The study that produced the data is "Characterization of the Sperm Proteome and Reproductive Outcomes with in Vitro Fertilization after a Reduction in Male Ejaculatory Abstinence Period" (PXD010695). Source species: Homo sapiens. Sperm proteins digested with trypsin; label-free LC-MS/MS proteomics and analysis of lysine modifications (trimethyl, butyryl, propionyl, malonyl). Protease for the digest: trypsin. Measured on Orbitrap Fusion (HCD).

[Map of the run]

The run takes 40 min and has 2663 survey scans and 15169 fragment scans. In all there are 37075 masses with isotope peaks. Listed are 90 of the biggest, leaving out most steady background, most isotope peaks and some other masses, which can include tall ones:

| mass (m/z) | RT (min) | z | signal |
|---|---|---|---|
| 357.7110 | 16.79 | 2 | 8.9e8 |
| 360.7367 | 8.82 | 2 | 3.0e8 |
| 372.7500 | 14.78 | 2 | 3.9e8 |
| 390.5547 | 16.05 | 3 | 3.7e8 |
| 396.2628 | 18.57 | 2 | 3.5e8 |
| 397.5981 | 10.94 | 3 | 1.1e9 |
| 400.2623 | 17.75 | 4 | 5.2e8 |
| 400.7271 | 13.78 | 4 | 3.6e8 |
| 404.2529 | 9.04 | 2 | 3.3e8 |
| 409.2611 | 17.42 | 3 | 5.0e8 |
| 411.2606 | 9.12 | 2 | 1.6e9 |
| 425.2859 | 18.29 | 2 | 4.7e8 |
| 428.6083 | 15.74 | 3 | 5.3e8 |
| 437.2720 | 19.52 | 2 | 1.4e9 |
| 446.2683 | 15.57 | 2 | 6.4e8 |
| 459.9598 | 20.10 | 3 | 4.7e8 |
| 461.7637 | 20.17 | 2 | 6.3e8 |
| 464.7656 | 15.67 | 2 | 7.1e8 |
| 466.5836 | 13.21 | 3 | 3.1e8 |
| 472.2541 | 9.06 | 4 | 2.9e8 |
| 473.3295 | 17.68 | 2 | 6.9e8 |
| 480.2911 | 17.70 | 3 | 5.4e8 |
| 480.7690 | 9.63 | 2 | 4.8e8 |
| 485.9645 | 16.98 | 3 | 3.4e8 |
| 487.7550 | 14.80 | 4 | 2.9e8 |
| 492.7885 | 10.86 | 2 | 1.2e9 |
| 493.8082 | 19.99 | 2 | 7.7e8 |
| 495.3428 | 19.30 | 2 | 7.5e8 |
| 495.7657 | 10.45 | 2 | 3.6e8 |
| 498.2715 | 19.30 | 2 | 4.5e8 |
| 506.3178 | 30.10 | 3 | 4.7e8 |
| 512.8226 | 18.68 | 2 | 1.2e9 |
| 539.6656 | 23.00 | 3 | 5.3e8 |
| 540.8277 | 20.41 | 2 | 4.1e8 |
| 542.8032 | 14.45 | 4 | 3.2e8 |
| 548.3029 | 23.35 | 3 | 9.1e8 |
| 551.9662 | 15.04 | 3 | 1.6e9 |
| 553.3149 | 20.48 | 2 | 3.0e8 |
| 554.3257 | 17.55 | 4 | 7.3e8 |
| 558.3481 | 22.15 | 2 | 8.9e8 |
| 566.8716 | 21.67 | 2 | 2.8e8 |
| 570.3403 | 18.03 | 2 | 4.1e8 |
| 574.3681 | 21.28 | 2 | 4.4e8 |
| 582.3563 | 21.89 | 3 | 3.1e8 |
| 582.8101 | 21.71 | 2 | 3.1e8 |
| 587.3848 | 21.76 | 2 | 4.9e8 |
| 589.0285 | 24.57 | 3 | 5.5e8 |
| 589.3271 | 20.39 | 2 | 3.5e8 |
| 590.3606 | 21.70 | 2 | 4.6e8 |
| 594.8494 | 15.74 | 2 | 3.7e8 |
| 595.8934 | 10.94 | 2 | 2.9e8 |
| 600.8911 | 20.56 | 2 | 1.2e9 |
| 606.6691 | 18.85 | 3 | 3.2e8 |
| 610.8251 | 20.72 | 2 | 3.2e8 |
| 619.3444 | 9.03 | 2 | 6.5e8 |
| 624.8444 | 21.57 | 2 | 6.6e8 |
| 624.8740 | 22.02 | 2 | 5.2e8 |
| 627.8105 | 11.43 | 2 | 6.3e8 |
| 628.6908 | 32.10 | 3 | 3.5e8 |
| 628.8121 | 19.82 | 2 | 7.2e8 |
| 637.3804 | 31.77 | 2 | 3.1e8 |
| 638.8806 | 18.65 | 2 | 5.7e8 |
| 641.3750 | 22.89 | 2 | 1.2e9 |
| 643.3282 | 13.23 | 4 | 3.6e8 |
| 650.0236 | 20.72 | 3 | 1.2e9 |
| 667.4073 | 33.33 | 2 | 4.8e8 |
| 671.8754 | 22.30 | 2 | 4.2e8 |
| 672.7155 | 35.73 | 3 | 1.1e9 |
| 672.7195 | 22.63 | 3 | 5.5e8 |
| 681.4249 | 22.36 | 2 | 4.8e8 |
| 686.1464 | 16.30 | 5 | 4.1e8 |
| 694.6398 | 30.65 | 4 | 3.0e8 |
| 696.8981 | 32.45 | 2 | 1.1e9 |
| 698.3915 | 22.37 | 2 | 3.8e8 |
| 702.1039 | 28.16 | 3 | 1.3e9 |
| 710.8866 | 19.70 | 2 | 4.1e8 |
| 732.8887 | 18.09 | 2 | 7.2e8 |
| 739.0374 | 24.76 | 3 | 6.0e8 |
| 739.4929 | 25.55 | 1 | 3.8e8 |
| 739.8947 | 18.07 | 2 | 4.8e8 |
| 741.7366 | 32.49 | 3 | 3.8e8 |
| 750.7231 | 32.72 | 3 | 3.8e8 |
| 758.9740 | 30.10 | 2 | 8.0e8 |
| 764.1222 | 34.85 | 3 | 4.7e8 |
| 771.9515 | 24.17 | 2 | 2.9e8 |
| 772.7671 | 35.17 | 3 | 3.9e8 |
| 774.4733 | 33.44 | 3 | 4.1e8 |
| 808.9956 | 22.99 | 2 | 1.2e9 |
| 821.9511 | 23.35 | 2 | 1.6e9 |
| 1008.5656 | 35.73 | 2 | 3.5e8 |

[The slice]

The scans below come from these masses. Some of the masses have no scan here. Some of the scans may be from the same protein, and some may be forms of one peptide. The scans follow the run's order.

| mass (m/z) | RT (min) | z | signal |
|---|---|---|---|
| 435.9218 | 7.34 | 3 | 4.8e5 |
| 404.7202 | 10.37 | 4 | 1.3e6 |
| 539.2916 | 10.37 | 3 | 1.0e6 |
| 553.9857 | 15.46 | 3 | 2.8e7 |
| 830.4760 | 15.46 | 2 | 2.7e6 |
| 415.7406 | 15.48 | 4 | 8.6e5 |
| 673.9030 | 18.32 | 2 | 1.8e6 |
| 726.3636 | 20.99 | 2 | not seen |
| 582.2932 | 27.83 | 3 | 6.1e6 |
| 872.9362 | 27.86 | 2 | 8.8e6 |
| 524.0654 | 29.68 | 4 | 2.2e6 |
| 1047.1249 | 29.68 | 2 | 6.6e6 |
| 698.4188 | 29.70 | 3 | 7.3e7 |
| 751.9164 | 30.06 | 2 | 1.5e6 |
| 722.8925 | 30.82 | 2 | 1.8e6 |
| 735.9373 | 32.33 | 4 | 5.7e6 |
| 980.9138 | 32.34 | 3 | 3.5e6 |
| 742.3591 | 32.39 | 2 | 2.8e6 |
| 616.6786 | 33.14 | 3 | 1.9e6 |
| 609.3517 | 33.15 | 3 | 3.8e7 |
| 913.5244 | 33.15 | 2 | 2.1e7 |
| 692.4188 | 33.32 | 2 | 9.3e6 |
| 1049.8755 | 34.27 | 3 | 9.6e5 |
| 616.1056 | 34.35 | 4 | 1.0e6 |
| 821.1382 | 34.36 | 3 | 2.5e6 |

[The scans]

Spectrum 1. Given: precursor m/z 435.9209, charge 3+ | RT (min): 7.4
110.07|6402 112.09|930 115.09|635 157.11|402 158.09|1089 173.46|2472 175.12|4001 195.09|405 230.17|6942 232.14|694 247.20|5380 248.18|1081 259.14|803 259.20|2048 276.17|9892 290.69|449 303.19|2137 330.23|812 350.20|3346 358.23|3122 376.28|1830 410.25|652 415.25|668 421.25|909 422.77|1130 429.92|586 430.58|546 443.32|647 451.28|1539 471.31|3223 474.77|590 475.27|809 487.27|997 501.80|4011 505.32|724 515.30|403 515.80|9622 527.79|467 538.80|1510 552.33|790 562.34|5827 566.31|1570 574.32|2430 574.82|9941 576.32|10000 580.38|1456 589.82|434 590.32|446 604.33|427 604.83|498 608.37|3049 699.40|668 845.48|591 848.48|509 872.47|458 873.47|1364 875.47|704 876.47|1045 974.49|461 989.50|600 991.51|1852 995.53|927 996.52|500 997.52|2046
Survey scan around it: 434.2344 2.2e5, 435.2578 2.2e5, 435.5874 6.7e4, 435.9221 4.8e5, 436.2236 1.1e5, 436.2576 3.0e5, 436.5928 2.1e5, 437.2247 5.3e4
First choice: [TMT6plex]-QEK[TMT6plex]GETR
Estimated confidence: 98%
Protein: L-lactate dehydrogenase A-like 6B (LDHAL6B, Q9BYZ2)
Peak labels:
y1	175.12
y2	276.17
y5(2+)	410.25
y6(2+)	474.77
b1	358.23
b2	487.27
b3(2+)	422.77
b4(2+)	451.28
b5(2+)	515.80
y1-H2O	157.11
y1-NH3	158.09
y2-NH3	259.14
a1	330.23
parent-H2O(3+)	429.92
imm(R-NH3)	112.09
cleaved tag	230.17

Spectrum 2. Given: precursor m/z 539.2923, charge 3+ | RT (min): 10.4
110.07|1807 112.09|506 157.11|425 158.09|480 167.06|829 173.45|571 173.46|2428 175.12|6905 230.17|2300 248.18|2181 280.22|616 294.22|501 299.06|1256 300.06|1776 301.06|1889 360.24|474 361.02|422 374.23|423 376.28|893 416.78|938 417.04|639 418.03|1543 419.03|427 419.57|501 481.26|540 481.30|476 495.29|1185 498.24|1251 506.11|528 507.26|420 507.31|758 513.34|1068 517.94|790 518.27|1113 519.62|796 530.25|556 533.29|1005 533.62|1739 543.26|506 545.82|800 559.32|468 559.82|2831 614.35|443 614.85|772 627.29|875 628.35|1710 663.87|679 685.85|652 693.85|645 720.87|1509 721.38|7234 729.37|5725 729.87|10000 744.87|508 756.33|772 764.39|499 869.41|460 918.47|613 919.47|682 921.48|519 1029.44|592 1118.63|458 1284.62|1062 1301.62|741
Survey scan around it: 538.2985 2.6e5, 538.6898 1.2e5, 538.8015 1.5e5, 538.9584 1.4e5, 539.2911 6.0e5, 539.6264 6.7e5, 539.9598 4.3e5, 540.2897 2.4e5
First choice: [TMT6plex]-K[TMT6plex]C[Carbamidomethyl]IEEHADR
Estimated confidence: 99%
Protein: Unconventional myosin-Va (MYO5A, Q9Y4I1)
Peak labels:
y1	175.12
y4	498.24
y5	627.29
y6	756.33
y7	869.41
y8	1029.44
b1(2+)	294.22
b2(2+)	374.23
b4(2+)	495.29
b5	1118.63
b5(2+)	559.82
b6(2+)	628.35
b7(2+)	663.87
b8(2+)	721.38
y1-H2O	157.11
y1-NH3	158.09
parent-H2O(3+)	533.29
parent-NH3(3+)	533.62
imm(H)	110.07
imm(R-NH3)	112.09
cleaved tag	230.17

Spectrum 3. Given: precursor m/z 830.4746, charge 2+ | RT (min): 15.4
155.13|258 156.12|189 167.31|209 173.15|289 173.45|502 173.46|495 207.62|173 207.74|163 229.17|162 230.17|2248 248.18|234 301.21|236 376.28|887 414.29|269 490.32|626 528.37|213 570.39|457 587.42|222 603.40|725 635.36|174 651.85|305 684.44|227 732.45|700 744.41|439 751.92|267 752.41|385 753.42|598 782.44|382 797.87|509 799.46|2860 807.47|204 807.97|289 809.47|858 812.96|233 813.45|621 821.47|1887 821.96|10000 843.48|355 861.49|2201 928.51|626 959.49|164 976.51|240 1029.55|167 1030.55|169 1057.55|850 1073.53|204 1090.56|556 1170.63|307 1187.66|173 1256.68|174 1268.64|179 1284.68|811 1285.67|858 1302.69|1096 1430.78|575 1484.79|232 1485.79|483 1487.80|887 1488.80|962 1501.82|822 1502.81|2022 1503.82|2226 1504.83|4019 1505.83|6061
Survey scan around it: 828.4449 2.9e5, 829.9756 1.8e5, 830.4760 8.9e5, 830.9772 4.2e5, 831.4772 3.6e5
First choice: [TMT6plex]-AIRNDEELNK[TMT6plex]
Estimated confidence: 99%
Protein: Histone H2A type 1-A (H2AC1, Q96QV6) (or a close relative)
Peak labels:
y1	376.28
y2	490.32
y3	603.40
y4	732.45
y5	861.49
y6	976.51
y7	1090.56
b1	301.21
b2	414.29
b3	570.39
b4	684.44
b5	799.46
b6	928.51
b7	1057.55
b8	1170.63
b9	1284.68
y5-H2O	843.48
y6-NH3	959.49
y7-NH3	1073.53
b5-NH3	782.44
a7	1029.55
a9	1256.68
parent-H2O(2+)	821.47
parent-NH3(2+)	821.96
cleaved tag	230.17
a7 isotope	1030.55

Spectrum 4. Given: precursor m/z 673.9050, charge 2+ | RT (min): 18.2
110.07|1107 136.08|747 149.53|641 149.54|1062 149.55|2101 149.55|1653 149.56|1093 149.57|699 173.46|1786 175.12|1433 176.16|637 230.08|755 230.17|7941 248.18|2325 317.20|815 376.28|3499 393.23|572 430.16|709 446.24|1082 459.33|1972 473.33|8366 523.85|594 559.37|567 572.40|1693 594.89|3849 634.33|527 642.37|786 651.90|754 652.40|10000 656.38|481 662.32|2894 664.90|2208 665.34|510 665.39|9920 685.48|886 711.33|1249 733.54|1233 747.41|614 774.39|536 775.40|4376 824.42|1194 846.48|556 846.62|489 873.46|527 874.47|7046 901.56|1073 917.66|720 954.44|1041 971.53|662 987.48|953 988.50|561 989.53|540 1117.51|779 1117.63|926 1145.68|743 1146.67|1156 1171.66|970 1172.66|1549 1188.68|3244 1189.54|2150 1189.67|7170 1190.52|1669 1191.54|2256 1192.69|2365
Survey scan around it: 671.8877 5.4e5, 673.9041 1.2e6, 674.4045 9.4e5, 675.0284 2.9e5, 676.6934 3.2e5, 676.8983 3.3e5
First choice: [TMT6plex]-SESEIVPK[TMT6plex]
Estimated confidence: 90%
Protein: HBS1-like protein (HBS1L, Q9Y450)
Peak labels:
y1	376.28
y2	473.33
y3	572.40
y4	685.48
y6	901.56
b1	317.20
b2	446.24
b4	662.32
b5	775.40
b6	874.47
b7	971.53
a4	634.33
a5	747.41
a6	846.48
parent-H2O(2+)	664.90
cleaved tag	230.17

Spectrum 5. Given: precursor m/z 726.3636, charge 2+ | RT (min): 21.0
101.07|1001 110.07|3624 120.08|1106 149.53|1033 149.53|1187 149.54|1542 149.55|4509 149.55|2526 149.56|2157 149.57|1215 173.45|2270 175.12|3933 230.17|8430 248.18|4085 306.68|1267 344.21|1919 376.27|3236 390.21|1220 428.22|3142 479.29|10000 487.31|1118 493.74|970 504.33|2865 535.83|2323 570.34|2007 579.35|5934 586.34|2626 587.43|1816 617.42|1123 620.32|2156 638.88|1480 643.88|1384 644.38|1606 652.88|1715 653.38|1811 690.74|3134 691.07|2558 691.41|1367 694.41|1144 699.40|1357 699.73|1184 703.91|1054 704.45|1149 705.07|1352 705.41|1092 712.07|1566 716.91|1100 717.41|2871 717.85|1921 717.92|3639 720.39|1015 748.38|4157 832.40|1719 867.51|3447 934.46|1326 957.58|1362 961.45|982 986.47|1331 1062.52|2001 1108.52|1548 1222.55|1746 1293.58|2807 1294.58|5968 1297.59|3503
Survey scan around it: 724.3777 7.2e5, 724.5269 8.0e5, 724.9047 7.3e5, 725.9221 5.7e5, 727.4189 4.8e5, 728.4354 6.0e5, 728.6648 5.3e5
First choice: [TMT6plex]-NFEQWQSQR
Estimated confidence: 99%
Protein: NEDD4-like E3 ubiquitin-protein ligase WWP1 (WWP1, Q9H0M0)
Peak labels:
y1	175.12
y3	390.21
y6	832.40
y7	961.45
y8	1108.52
b1	344.21
b3	620.32
b4	748.38
b5	934.46
b6	1062.52
a4	720.39
parent-NH3(2+)	717.85
imm(Q)	101.07
imm(F)	120.08
cleaved tag	230.17

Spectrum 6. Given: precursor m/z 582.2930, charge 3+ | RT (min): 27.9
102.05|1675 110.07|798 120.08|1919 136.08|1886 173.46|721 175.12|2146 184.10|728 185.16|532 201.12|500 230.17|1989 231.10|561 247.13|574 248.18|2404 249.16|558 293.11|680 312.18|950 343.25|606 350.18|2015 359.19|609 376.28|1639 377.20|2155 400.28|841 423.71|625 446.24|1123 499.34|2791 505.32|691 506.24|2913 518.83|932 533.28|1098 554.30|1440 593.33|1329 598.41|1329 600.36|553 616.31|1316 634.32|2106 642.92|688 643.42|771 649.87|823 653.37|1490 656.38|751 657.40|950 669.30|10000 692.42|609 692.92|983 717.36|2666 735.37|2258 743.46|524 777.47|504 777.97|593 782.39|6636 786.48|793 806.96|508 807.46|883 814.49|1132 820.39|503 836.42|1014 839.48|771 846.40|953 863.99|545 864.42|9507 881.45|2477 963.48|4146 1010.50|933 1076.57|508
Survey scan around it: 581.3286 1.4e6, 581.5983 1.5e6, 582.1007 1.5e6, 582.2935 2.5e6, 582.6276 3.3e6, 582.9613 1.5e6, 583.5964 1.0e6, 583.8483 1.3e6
First choice: [TMT6plex]-TDSTTEVIYEAMR
Estimated confidence: 99%
Protein: DCC-interacting protein 13-beta (APPL2, Q8NEU8)
Peak labels:
y1	175.12
y3	377.20
y4	506.24
y5	669.30
y6	782.39
y7	881.45
y8	1010.50
b2	446.24
b3	533.28
b4	634.32
b5	735.37
b6	864.42
b7	963.48
b8	1076.57
y3-H2O	359.19
b4-H2O	616.31
b5-H2O	717.36
b6-H2O	846.40
a6	836.42
int(TE)	231.10
int(YE)	293.11
imm(E)	102.05
imm(Y)	136.08
cleaved tag	230.17
Likely interfering peptide: [TMT6plex]-GLVVTDLK[TMT6plex]AESVVLEHR (4+, m/z 581.60): y2 312.18, b2 400.28, b3 499.34, y4 554.30, b4 598.41, y5 653.37, b6 814.49, y7 839.48

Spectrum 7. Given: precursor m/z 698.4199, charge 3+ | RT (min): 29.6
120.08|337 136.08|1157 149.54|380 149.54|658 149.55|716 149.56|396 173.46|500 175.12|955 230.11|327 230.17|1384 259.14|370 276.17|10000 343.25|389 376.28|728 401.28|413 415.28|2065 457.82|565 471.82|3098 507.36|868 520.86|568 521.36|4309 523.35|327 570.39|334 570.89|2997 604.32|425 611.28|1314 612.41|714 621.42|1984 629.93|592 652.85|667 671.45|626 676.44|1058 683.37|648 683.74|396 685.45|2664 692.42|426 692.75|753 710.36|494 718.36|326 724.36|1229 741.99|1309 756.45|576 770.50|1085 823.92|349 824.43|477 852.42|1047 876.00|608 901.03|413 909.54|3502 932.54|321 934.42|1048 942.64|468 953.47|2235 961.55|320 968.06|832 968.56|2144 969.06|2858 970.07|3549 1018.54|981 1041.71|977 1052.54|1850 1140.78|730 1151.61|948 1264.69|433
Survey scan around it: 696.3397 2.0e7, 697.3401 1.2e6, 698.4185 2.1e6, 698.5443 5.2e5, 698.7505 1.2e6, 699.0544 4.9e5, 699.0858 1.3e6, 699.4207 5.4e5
First choice: [TMT6plex]-IK[TMT6plex]ELVVTQLGYDTR
Estimated confidence: 99%
Protein: ATP-dependent 6-phosphofructokinase, platelet type (PFKP, Q01813)
Peak labels:
y1	175.12
y2	276.17
y5	611.28
y6	724.36
y7	852.42
y8	953.47
y9	1052.54
y10	1151.61
y11	1264.69
y13(2+)	876.00
b1	343.25
b3(2+)	415.28
b4	942.64
b4(2+)	471.82
b5	1041.71
b5(2+)	521.36
b6	1140.78
b6(2+)	570.89
b7(2+)	621.42
b8(2+)	685.45
b9(2+)	741.99
b10(2+)	770.50
b12(2+)	909.54
y2-NH3	259.14
b7-H2O(2+)	612.41
b8-H2O(2+)	676.44
b12-NH3(2+)	901.03
parent-H2O(3+)	692.42
parent-NH3(3+)	692.75
int(TQ)	230.11
imm(Y)	136.08
cleaved tag	230.17

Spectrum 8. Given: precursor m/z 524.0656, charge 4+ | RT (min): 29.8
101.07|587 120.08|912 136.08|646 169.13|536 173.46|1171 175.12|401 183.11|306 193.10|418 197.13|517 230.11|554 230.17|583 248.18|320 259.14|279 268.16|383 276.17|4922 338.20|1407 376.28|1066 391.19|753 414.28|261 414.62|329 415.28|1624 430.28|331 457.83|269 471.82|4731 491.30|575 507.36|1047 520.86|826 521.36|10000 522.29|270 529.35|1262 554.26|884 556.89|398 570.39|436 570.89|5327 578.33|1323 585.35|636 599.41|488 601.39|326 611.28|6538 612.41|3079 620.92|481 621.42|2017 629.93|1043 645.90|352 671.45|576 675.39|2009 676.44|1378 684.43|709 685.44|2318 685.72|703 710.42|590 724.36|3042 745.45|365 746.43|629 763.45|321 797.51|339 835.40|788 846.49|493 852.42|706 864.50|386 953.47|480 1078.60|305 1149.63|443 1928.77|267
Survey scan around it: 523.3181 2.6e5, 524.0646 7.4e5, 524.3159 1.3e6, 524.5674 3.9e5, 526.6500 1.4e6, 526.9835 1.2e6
Same neutral mass as scan 7, at another charge and at about the same time. Shared peaks include that scan's b7(2+), b8(2+), y1, y2, y5, y6, y7 and y8.
First choice: [TMT6plex]-IK[TMT6plex]ELVVTQLGYDTR
Estimated confidence: 99%
Protein: ATP-dependent 6-phosphofructokinase, platelet type (PFKP, Q01813)
Peak labels:
y1	175.12
y2	276.17
y3	391.19
y4	554.26
y5	611.28
y6	724.36
y7	852.42
y8	953.47
b3(2+)	415.28
b4(2+)	471.82
b5(2+)	521.36
b6(2+)	570.89
b7(2+)	621.42
b8(2+)	685.44
y2-NH3	259.14
y7-NH3	835.40
b7-H2O(2+)	612.41
b8-H2O(2+)	676.44
int(TQ)	230.11
imm(Q)	101.07
imm(Y)	136.08
cleaved tag	230.17

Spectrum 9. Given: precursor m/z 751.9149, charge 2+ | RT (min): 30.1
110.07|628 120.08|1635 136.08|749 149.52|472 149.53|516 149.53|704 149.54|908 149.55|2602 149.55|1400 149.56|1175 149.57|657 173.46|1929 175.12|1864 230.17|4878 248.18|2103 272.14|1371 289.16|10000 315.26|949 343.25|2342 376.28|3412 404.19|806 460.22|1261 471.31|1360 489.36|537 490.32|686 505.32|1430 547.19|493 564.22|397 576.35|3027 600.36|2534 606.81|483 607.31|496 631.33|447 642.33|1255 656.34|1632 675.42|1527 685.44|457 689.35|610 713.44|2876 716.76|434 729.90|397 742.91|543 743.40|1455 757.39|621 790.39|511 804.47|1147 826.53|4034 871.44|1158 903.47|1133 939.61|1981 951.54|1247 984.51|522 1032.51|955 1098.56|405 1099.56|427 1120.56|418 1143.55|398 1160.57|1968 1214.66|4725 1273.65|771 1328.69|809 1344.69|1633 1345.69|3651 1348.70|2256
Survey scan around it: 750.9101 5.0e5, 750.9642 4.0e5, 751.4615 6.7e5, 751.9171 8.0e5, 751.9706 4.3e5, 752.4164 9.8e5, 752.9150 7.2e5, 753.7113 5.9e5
First choice: [TMT6plex]-LQELLLC[Carbamidomethyl]N[Deamidated]NR
Estimated confidence: 99%
Protein: Geranylgeranyl transferase type-2 subunit alpha (RABGGTA, Q92696)
Peak labels:
y1	175.12
y2	289.16
y3	404.19
y4	564.22
y6	790.39
y7	903.47
y8	1032.51
y9	1160.57
b1	343.25
b2	471.31
b3	600.36
b4	713.44
b5	826.53
b6	939.61
b8	1214.66
y2-NH3	272.14
y4-NH3	547.19
y9-NH3	1143.55
a1	315.26
a4	685.44
parent-H2O(2+)	742.91
parent-NH3(2+)	743.40
cleaved tag	230.17

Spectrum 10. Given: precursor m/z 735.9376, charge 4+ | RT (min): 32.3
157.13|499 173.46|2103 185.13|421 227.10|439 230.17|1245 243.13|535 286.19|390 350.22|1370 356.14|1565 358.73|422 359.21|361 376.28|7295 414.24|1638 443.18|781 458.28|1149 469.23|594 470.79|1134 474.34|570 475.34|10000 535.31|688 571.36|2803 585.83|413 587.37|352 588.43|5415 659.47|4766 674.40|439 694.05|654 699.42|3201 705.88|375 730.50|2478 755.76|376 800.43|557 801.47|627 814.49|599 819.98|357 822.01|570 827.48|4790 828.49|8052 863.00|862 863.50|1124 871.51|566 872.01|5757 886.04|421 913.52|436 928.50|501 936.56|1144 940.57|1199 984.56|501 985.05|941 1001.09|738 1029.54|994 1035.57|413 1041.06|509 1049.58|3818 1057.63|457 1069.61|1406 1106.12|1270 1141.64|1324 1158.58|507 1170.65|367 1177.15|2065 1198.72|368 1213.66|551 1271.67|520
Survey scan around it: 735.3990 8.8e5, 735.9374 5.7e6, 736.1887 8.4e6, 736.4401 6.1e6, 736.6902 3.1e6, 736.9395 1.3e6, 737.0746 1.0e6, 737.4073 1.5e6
First choice: [TMT6plex]-EVLQQLETQK[TMT6plex]SPEELAALVK[TMT6plex]
Estimated confidence: 99%
Protein: Geranylgeranyl transferase type-2 subunit alpha (RABGGTA, Q92696)
Peak labels:
y1	376.28
y2	475.34
y3	588.43
y4	659.47
y5	730.50
y9	1198.72
y11(2+)	822.01
y12(2+)	886.04
y13(2+)	936.56
y14(2+)	1001.09
y15(2+)	1057.63
b1	359.21
b2	458.28
b3	571.36
b4	699.42
b5	827.48
b6	940.57
b7	1069.61
b8	1170.65
b10(2+)	828.49
b11(2+)	872.01
b13(2+)	985.05
b14(2+)	1049.58
b15(2+)	1106.12
b16(2+)	1141.64
b17(2+)	1177.15
b10-NH3(2+)	819.98
b11-H2O(2+)	863.00
b14-NH3(2+)	1041.06
int(LA-CO)	157.13
int(LA)	185.13
int(PE)	227.10
int(LE)	243.13
int(PEE)	356.14
int(SPEE)	443.18
int(PEEL)	469.23
int(TQK[TMT6plex])	587.37
int(TQK[TMT6plex]S)	674.40
cleaved tag	230.17
b11-H2O(2+) isotope	863.50

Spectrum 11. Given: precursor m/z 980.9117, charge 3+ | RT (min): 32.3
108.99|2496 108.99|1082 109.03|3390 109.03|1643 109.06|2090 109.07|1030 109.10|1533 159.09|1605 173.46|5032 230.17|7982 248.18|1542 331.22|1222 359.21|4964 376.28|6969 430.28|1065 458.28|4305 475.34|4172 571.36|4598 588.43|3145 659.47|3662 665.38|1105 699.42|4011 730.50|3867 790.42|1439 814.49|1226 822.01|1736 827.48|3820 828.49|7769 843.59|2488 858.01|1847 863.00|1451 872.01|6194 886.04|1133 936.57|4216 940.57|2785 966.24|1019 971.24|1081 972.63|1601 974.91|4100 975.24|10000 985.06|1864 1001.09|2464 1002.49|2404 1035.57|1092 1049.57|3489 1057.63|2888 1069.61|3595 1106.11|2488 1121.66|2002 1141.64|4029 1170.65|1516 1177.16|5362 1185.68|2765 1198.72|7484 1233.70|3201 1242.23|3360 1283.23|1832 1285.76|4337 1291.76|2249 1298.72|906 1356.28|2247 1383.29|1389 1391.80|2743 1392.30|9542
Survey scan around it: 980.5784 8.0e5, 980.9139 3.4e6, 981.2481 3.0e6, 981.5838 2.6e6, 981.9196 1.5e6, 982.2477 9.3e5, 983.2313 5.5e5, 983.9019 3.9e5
Same neutral mass as scan 10, at another charge and at about the same time. Recurring here: scan 10's y4, y5, y9, y11(2+), y12(2+), y13(2+), y14(2+) and y15(2+).
First choice: [TMT6plex]-EVLQQLETQK[TMT6plex]SPEELAALVK[TMT6plex]
Estimated confidence: 99%
Protein: Geranylgeranyl transferase type-2 subunit alpha (RABGGTA, Q92696)
Peak labels:
y1	376.28
y2	475.34
y3	588.43
y4	659.47
y5	730.50
y6	843.59
y7	972.63
y9	1198.72
y10	1285.76
y11(2+)	822.01
y12(2+)	886.04
y13(2+)	936.57
y14(2+)	1001.09
y15(2+)	1057.63
y16(2+)	1121.66
y17(2+)	1185.68
y18(2+)	1242.23
y19(2+)	1291.76
b1	359.21
b2	458.28
b3	571.36
b4	699.42
b5	827.48
b6	940.57
b7	1069.61
b8	1170.65
b9	1298.72
b10(2+)	828.49
b11(2+)	872.01
b13(2+)	985.06
b14(2+)	1049.57
b15(2+)	1106.11
b16(2+)	1141.64
b17(2+)	1177.16
b18(2+)	1233.70
b19(2+)	1283.23
b11-H2O(2+)	863.00
a1	331.22
a2	430.28
parent-H2O(3+)	974.91
parent-NH3(3+)	975.24
cleaved tag	230.17

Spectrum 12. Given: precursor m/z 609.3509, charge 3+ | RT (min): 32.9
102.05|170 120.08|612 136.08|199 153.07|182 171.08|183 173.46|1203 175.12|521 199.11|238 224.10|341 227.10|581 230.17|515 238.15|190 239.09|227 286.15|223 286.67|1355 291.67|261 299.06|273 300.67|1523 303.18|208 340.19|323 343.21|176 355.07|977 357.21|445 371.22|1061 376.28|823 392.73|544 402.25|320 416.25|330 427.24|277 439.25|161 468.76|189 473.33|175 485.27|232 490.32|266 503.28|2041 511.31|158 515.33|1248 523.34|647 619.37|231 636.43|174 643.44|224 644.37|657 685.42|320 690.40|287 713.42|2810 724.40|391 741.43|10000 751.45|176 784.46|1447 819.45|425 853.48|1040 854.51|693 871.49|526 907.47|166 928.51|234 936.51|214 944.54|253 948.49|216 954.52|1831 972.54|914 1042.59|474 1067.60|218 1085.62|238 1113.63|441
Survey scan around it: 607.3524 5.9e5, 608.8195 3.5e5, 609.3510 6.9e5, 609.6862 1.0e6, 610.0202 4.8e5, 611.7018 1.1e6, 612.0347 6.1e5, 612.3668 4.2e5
First choice: [TMT6plex]-WSPIASTLPELVQR
Estimated confidence: 99%
Protein: Dynactin subunit 2 (DCTN2, Q13561)
Peak labels:
y1	175.12
y2	303.18
y3	402.25
y4	515.33
y5	644.37
y6	741.43
y6(2+)	371.22
y7	854.51
y9	1042.59
y10	1113.63
b1	416.25
b2	503.28
b4	713.42
b5	784.46
b6	871.49
b7	972.54
b8	1085.62
y2-NH3	286.15
y6-NH3	724.40
b2-H2O	485.27
b6-H2O	853.48
b7-H2O	954.52
b8-H2O	1067.60
a4	685.42
a7	944.54
int(PE-CO)	199.11
int(PE)	227.10
int(LPE)	340.19
int(PELV)	439.25
imm(E)	102.05
cleaved tag	230.17

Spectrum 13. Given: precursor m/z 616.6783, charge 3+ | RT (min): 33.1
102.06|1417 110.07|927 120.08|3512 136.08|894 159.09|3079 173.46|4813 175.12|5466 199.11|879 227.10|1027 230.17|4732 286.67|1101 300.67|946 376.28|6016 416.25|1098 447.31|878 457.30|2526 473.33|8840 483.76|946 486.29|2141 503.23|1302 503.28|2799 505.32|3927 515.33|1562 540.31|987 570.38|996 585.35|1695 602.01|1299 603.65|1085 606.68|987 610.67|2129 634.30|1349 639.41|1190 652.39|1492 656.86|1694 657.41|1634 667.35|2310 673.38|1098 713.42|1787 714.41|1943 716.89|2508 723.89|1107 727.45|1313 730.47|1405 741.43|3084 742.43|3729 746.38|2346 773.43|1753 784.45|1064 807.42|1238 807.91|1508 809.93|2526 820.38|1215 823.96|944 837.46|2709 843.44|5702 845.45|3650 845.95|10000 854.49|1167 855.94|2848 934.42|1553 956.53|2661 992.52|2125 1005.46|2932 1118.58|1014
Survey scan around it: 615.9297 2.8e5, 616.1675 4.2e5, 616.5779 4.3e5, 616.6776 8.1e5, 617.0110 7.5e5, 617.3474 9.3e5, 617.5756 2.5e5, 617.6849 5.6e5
First choice: unassigned

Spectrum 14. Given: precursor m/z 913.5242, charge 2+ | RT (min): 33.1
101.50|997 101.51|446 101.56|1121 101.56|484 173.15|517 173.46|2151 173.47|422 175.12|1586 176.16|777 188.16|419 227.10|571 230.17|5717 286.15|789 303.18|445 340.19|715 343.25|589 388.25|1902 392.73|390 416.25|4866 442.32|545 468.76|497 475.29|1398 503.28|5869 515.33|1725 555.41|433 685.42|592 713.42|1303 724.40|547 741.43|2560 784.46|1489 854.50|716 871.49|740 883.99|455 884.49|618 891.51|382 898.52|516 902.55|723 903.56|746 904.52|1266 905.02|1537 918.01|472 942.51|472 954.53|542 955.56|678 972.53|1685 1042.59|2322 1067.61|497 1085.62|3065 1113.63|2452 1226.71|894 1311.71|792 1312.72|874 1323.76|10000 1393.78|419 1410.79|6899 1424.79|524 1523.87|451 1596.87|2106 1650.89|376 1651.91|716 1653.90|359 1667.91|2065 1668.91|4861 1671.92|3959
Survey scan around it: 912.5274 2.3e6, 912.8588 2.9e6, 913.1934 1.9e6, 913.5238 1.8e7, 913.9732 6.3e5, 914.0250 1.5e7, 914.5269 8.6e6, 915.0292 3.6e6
Same neutral mass as scan 12, in a different charge state and at about the same time. The peaks in common include scan 12's b7, b8, y1, y2, y4, y6, y9 and y10.
First choice: [TMT6plex]-WSPIASTLPELVQR
Estimated confidence: 99%
Protein: Dynactin subunit 2 (DCTN2, Q13561)
Peak labels:
y1	175.12
y2	303.18
y4	515.33
y6	741.43
y8	955.56
y9	1042.59
y10	1113.63
y11	1226.71
y12	1323.76
y13	1410.79
b1	416.25
b2	503.28
b4	713.42
b5	784.46
b6	871.49
b7	972.53
b8	1085.62
b10	1311.71
b11	1424.79
b12	1523.87
b13	1651.91
y2-NH3	286.15
y6-NH3	724.40
b7-H2O	954.53
b8-H2O	1067.61
a1	388.25
a2	475.29
a4	685.42
parent-H2O(2+)	904.52
parent-NH3(2+)	905.02
int(PE)	227.10
int(LPE)	340.19
cleaved tag	230.17
b10 isotope	1312.72

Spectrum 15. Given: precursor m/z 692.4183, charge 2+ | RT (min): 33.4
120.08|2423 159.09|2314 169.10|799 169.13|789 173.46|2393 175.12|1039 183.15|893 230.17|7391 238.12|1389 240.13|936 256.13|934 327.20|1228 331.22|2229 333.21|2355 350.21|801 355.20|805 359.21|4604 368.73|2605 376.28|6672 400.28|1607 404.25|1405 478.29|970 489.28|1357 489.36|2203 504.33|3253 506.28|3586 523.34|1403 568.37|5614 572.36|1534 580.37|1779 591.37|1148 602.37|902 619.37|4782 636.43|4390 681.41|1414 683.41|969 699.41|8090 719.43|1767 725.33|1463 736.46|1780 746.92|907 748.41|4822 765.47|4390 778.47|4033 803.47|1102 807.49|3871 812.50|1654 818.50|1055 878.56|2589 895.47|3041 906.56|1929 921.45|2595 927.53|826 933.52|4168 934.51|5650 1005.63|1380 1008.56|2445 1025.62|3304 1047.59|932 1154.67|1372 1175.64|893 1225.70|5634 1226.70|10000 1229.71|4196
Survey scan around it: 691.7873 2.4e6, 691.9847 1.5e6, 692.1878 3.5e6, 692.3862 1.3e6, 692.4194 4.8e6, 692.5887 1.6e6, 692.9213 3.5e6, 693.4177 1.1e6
First choice: [TMT6plex]-EFIEFLK[TMT6plex]
Estimated confidence: 99%
Protein: Rab5 GDP/GTP exchange factor (RABGEF1, Q9UJ41)
Peak labels:
y1	376.28
y2	489.36
y3	636.43
y4	765.47
y5	878.56
y6	1025.62
b1	359.21
b2	506.28
b3	619.37
b4	748.41
b5	895.47
b6	1008.56
a1	331.22
a2	478.29
a3	591.37
parent-H2O(2+)	683.41
imm(F)	120.08
cleaved tag	230.17

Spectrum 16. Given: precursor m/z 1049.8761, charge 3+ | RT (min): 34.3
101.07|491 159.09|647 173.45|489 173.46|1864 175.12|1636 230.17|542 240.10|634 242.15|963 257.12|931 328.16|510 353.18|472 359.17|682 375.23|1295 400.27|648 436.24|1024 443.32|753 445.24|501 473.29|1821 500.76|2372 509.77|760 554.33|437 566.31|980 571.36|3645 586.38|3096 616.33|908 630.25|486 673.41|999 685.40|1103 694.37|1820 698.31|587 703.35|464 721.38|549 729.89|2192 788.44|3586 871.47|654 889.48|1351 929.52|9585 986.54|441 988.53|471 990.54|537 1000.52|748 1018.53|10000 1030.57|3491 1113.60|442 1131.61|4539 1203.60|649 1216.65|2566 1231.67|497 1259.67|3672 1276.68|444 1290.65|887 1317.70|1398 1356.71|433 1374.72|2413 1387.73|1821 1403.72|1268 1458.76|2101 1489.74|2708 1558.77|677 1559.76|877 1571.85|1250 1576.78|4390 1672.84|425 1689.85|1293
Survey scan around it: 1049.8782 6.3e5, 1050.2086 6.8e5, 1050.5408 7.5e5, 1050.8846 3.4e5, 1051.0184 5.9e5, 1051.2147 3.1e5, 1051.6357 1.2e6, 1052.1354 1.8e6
First choice: [TMT6plex]-SGVISDTELQQALSN[Deamidated]GTWTPFNPVTVR
Estimated confidence: 99%
Protein: Programmed cell death protein 6 (PDCD6, O75340)
Peak labels:
y1	175.12
y3	375.23
y5	571.36
y6	685.40
y8	929.52
y9	1030.57
y10	1216.65
y11	1317.70
y12	1374.72
y13	1489.74
y14	1576.78
y15	1689.85
b3	473.29
b4	586.38
b5	673.41
b6	788.44
b7	889.48
b8	1018.53
b9	1131.61
b10	1259.67
b11	1387.73
b12	1458.76
b13	1571.85
y5-NH3	554.33
y12-H2O	1356.71
y14-H2O	1558.77
y14-NH3	1559.76
y15-NH3	1672.84
b7-H2O	871.47
b8-H2O	1000.52
b9-H2O	1113.60
a8	990.54
a10	1231.67
int(LQ)	242.15
int(QQ)	257.12
int(QQA)	328.16
int(PFN)	359.17
imm(Q)	101.07
imm(W)	159.09
cleaved tag	230.17

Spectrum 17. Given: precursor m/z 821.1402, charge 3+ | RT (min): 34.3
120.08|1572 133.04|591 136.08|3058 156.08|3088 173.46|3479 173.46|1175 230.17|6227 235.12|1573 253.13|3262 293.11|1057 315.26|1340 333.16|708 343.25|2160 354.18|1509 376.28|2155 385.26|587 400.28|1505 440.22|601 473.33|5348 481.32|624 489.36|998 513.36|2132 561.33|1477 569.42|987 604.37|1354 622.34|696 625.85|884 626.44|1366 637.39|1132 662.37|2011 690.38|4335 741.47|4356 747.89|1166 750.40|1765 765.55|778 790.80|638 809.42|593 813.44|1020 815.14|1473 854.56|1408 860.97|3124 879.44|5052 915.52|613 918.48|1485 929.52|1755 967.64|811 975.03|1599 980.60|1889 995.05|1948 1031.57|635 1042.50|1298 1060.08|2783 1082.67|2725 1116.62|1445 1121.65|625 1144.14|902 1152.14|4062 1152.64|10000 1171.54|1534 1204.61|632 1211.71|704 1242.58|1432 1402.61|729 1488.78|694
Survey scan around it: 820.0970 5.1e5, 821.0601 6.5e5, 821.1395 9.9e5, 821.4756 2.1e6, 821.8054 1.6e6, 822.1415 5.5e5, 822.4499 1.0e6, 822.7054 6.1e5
First choice: [TMT6plex]-LGILDLLDEEC[Carbamidomethyl]K[TMT6plex]MPK[TMT6plex]
Estimated confidence: 99%
Protein: Unconventional myosin-Va (MYO5A, Q9Y4I1)
Peak labels:
y1	376.28
y2	473.33
y3	604.37
y4(2+)	481.32
y5	1121.65
y5(2+)	561.33
y6(2+)	625.85
y7(2+)	690.38
y8(2+)	747.89
y10(2+)	860.97
y11(2+)	918.48
y12(2+)	975.03
y13(2+)	1031.57
y14(2+)	1060.08
b1	343.25
b2	400.28
b3	513.36
b4	626.44
b5	741.47
b6	854.56
b7	967.64
b8	1082.67
b9	1211.71
b12(2+)	929.52
b13(2+)	995.05
a1	315.26
parent-H2O(3+)	815.14
imm(C(cam))	133.04
cleaved tag	230.17

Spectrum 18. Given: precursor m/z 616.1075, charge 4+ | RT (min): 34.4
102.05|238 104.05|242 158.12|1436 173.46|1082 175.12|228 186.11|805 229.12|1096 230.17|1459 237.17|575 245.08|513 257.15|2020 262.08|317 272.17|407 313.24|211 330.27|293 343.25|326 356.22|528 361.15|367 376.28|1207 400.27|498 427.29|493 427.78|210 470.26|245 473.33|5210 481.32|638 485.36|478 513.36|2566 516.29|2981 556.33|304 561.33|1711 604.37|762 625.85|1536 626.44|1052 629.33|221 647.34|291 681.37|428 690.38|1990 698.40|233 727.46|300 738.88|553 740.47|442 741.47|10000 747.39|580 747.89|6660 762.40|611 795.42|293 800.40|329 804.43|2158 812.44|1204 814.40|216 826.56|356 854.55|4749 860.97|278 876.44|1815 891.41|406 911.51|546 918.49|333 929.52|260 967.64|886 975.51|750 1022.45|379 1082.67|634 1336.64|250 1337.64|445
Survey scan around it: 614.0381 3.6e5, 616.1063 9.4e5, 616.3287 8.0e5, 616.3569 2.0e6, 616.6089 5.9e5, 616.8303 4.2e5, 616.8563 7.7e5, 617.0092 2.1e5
The same neutral mass as scan 17, at another charge and at about the same time. Recurring here: scan 17's y3, y4(2+), y5(2+), y6(2+), y7(2+), y8(2+), y10(2+) and y11(2+).
First choice: [TMT6plex]-LGILDLLDEEC[Carbamidomethyl]K[TMT6plex]MPK[TMT6plex]
Estimated confidence: 99%
Protein: Unconventional myosin-Va (MYO5A, Q9Y4I1)
Peak labels:
y1	376.28
y2	473.33
y2(2+)	237.17
y3	604.37
y4(2+)	481.32
y5(2+)	561.33
y6(2+)	625.85
y7(2+)	690.38
y8(2+)	747.89
y9(2+)	804.43
y10(2+)	860.97
y11(2+)	918.49
b1	343.25
b2	400.27
b3	513.36
b4	626.44
b5	741.47
b6	854.55
b7	967.64
b8	1082.67
b12(2+)	929.52
y7-H2O(2+)	681.37
y8-H2O(2+)	738.88
y9-H2O(2+)	795.42
a3	485.36
a6	826.56
int(LD)	229.12
int(DE)	245.08
int(EC[Carbamidomethyl]K[TMT6plex]-H2O)	629.33
int(EC[Carbamidomethyl]K[TMT6plex])	647.34
imm(E)	102.05
imm(M)	104.05
cleaved tag	230.17

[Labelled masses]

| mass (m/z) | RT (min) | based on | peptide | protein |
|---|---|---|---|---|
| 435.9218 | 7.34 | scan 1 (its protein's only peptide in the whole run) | [TMT6plex]-QEK[TMT6plex]GETR | LDHAL6B (rests on one peptide) |
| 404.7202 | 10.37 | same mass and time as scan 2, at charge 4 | [TMT6plex]-K[TMT6plex]C[Carbamidomethyl]IEEHADR | MYO5A |
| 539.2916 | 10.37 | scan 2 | [TMT6plex]-K[TMT6plex]C[Carbamidomethyl]IEEHADR | MYO5A |
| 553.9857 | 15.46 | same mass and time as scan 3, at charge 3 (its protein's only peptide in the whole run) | [TMT6plex]-AIRNDEELNK[TMT6plex] | H2AC1 (or a close relative) (rests on one peptide) |
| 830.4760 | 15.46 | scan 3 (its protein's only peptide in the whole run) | [TMT6plex]-AIRNDEELNK[TMT6plex] | H2AC1 (or a close relative) (rests on one peptide) |
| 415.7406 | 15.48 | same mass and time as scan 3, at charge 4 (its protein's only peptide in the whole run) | [TMT6plex]-AIRNDEELNK[TMT6plex] | H2AC1 (or a close relative) (rests on one peptide) |
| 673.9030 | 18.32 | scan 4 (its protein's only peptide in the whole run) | [TMT6plex]-SESEIVPK[TMT6plex] | HBS1L (rests on one peptide) |
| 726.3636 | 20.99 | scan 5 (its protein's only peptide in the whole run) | [TMT6plex]-NFEQWQSQR | WWP1 (rests on one peptide) |
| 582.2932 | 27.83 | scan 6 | [TMT6plex]-TDSTTEVIYEAMR | APPL2 |
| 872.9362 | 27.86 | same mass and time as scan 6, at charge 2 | [TMT6plex]-TDSTTEVIYEAMR | APPL2 |
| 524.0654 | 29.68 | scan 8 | [TMT6plex]-IK[TMT6plex]ELVVTQLGYDTR | PFKP |
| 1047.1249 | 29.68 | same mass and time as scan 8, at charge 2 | [TMT6plex]-IK[TMT6plex]ELVVTQLGYDTR | PFKP |
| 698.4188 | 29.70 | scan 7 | [TMT6plex]-IK[TMT6plex]ELVVTQLGYDTR | PFKP |
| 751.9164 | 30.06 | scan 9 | [TMT6plex]-LQELLLC[Carbamidomethyl]N[Deamidated]NR | RABGGTA |
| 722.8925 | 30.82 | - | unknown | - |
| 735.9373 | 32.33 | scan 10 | [TMT6plex]-EVLQQLETQK[TMT6plex]SPEELAALVK[TMT6plex] | RABGGTA |
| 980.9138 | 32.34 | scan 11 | [TMT6plex]-EVLQQLETQK[TMT6plex]SPEELAALVK[TMT6plex] | RABGGTA |
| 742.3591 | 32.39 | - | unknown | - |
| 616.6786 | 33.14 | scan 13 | unknown | - |
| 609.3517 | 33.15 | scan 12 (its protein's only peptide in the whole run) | [TMT6plex]-WSPIASTLPELVQR | DCTN2 (rests on one peptide) |
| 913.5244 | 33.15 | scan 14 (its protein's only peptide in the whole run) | [TMT6plex]-WSPIASTLPELVQR | DCTN2 (rests on one peptide) |
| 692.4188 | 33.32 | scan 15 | [TMT6plex]-EFIEFLK[TMT6plex] | RABGEF1 |
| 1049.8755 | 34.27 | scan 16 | [TMT6plex]-SGVISDTELQQALSN[Deamidated]GTWTPFNPVTVR | PDCD6 |
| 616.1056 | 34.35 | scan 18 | [TMT6plex]-LGILDLLDEEC[Carbamidomethyl]K[TMT6plex]MPK[TMT6plex] | MYO5A |
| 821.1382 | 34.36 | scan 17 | [TMT6plex]-LGILDLLDEEC[Carbamidomethyl]K[TMT6plex]MPK[TMT6plex] | MYO5A |

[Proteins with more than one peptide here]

- Scans 2, 17 and 18: 2 peptides of Unconventional myosin-Va (MYO5A, Q9Y4I1). These scans cover residues 503-517 and 1007-1015 of its 1855 residues.
- Scans 9, 10 and 11: 2 peptides of Geranylgeranyl transferase type-2 subunit alpha (RABGGTA, Q92696). These scans cover residues 71-90 and 510-519 of its 567 residues.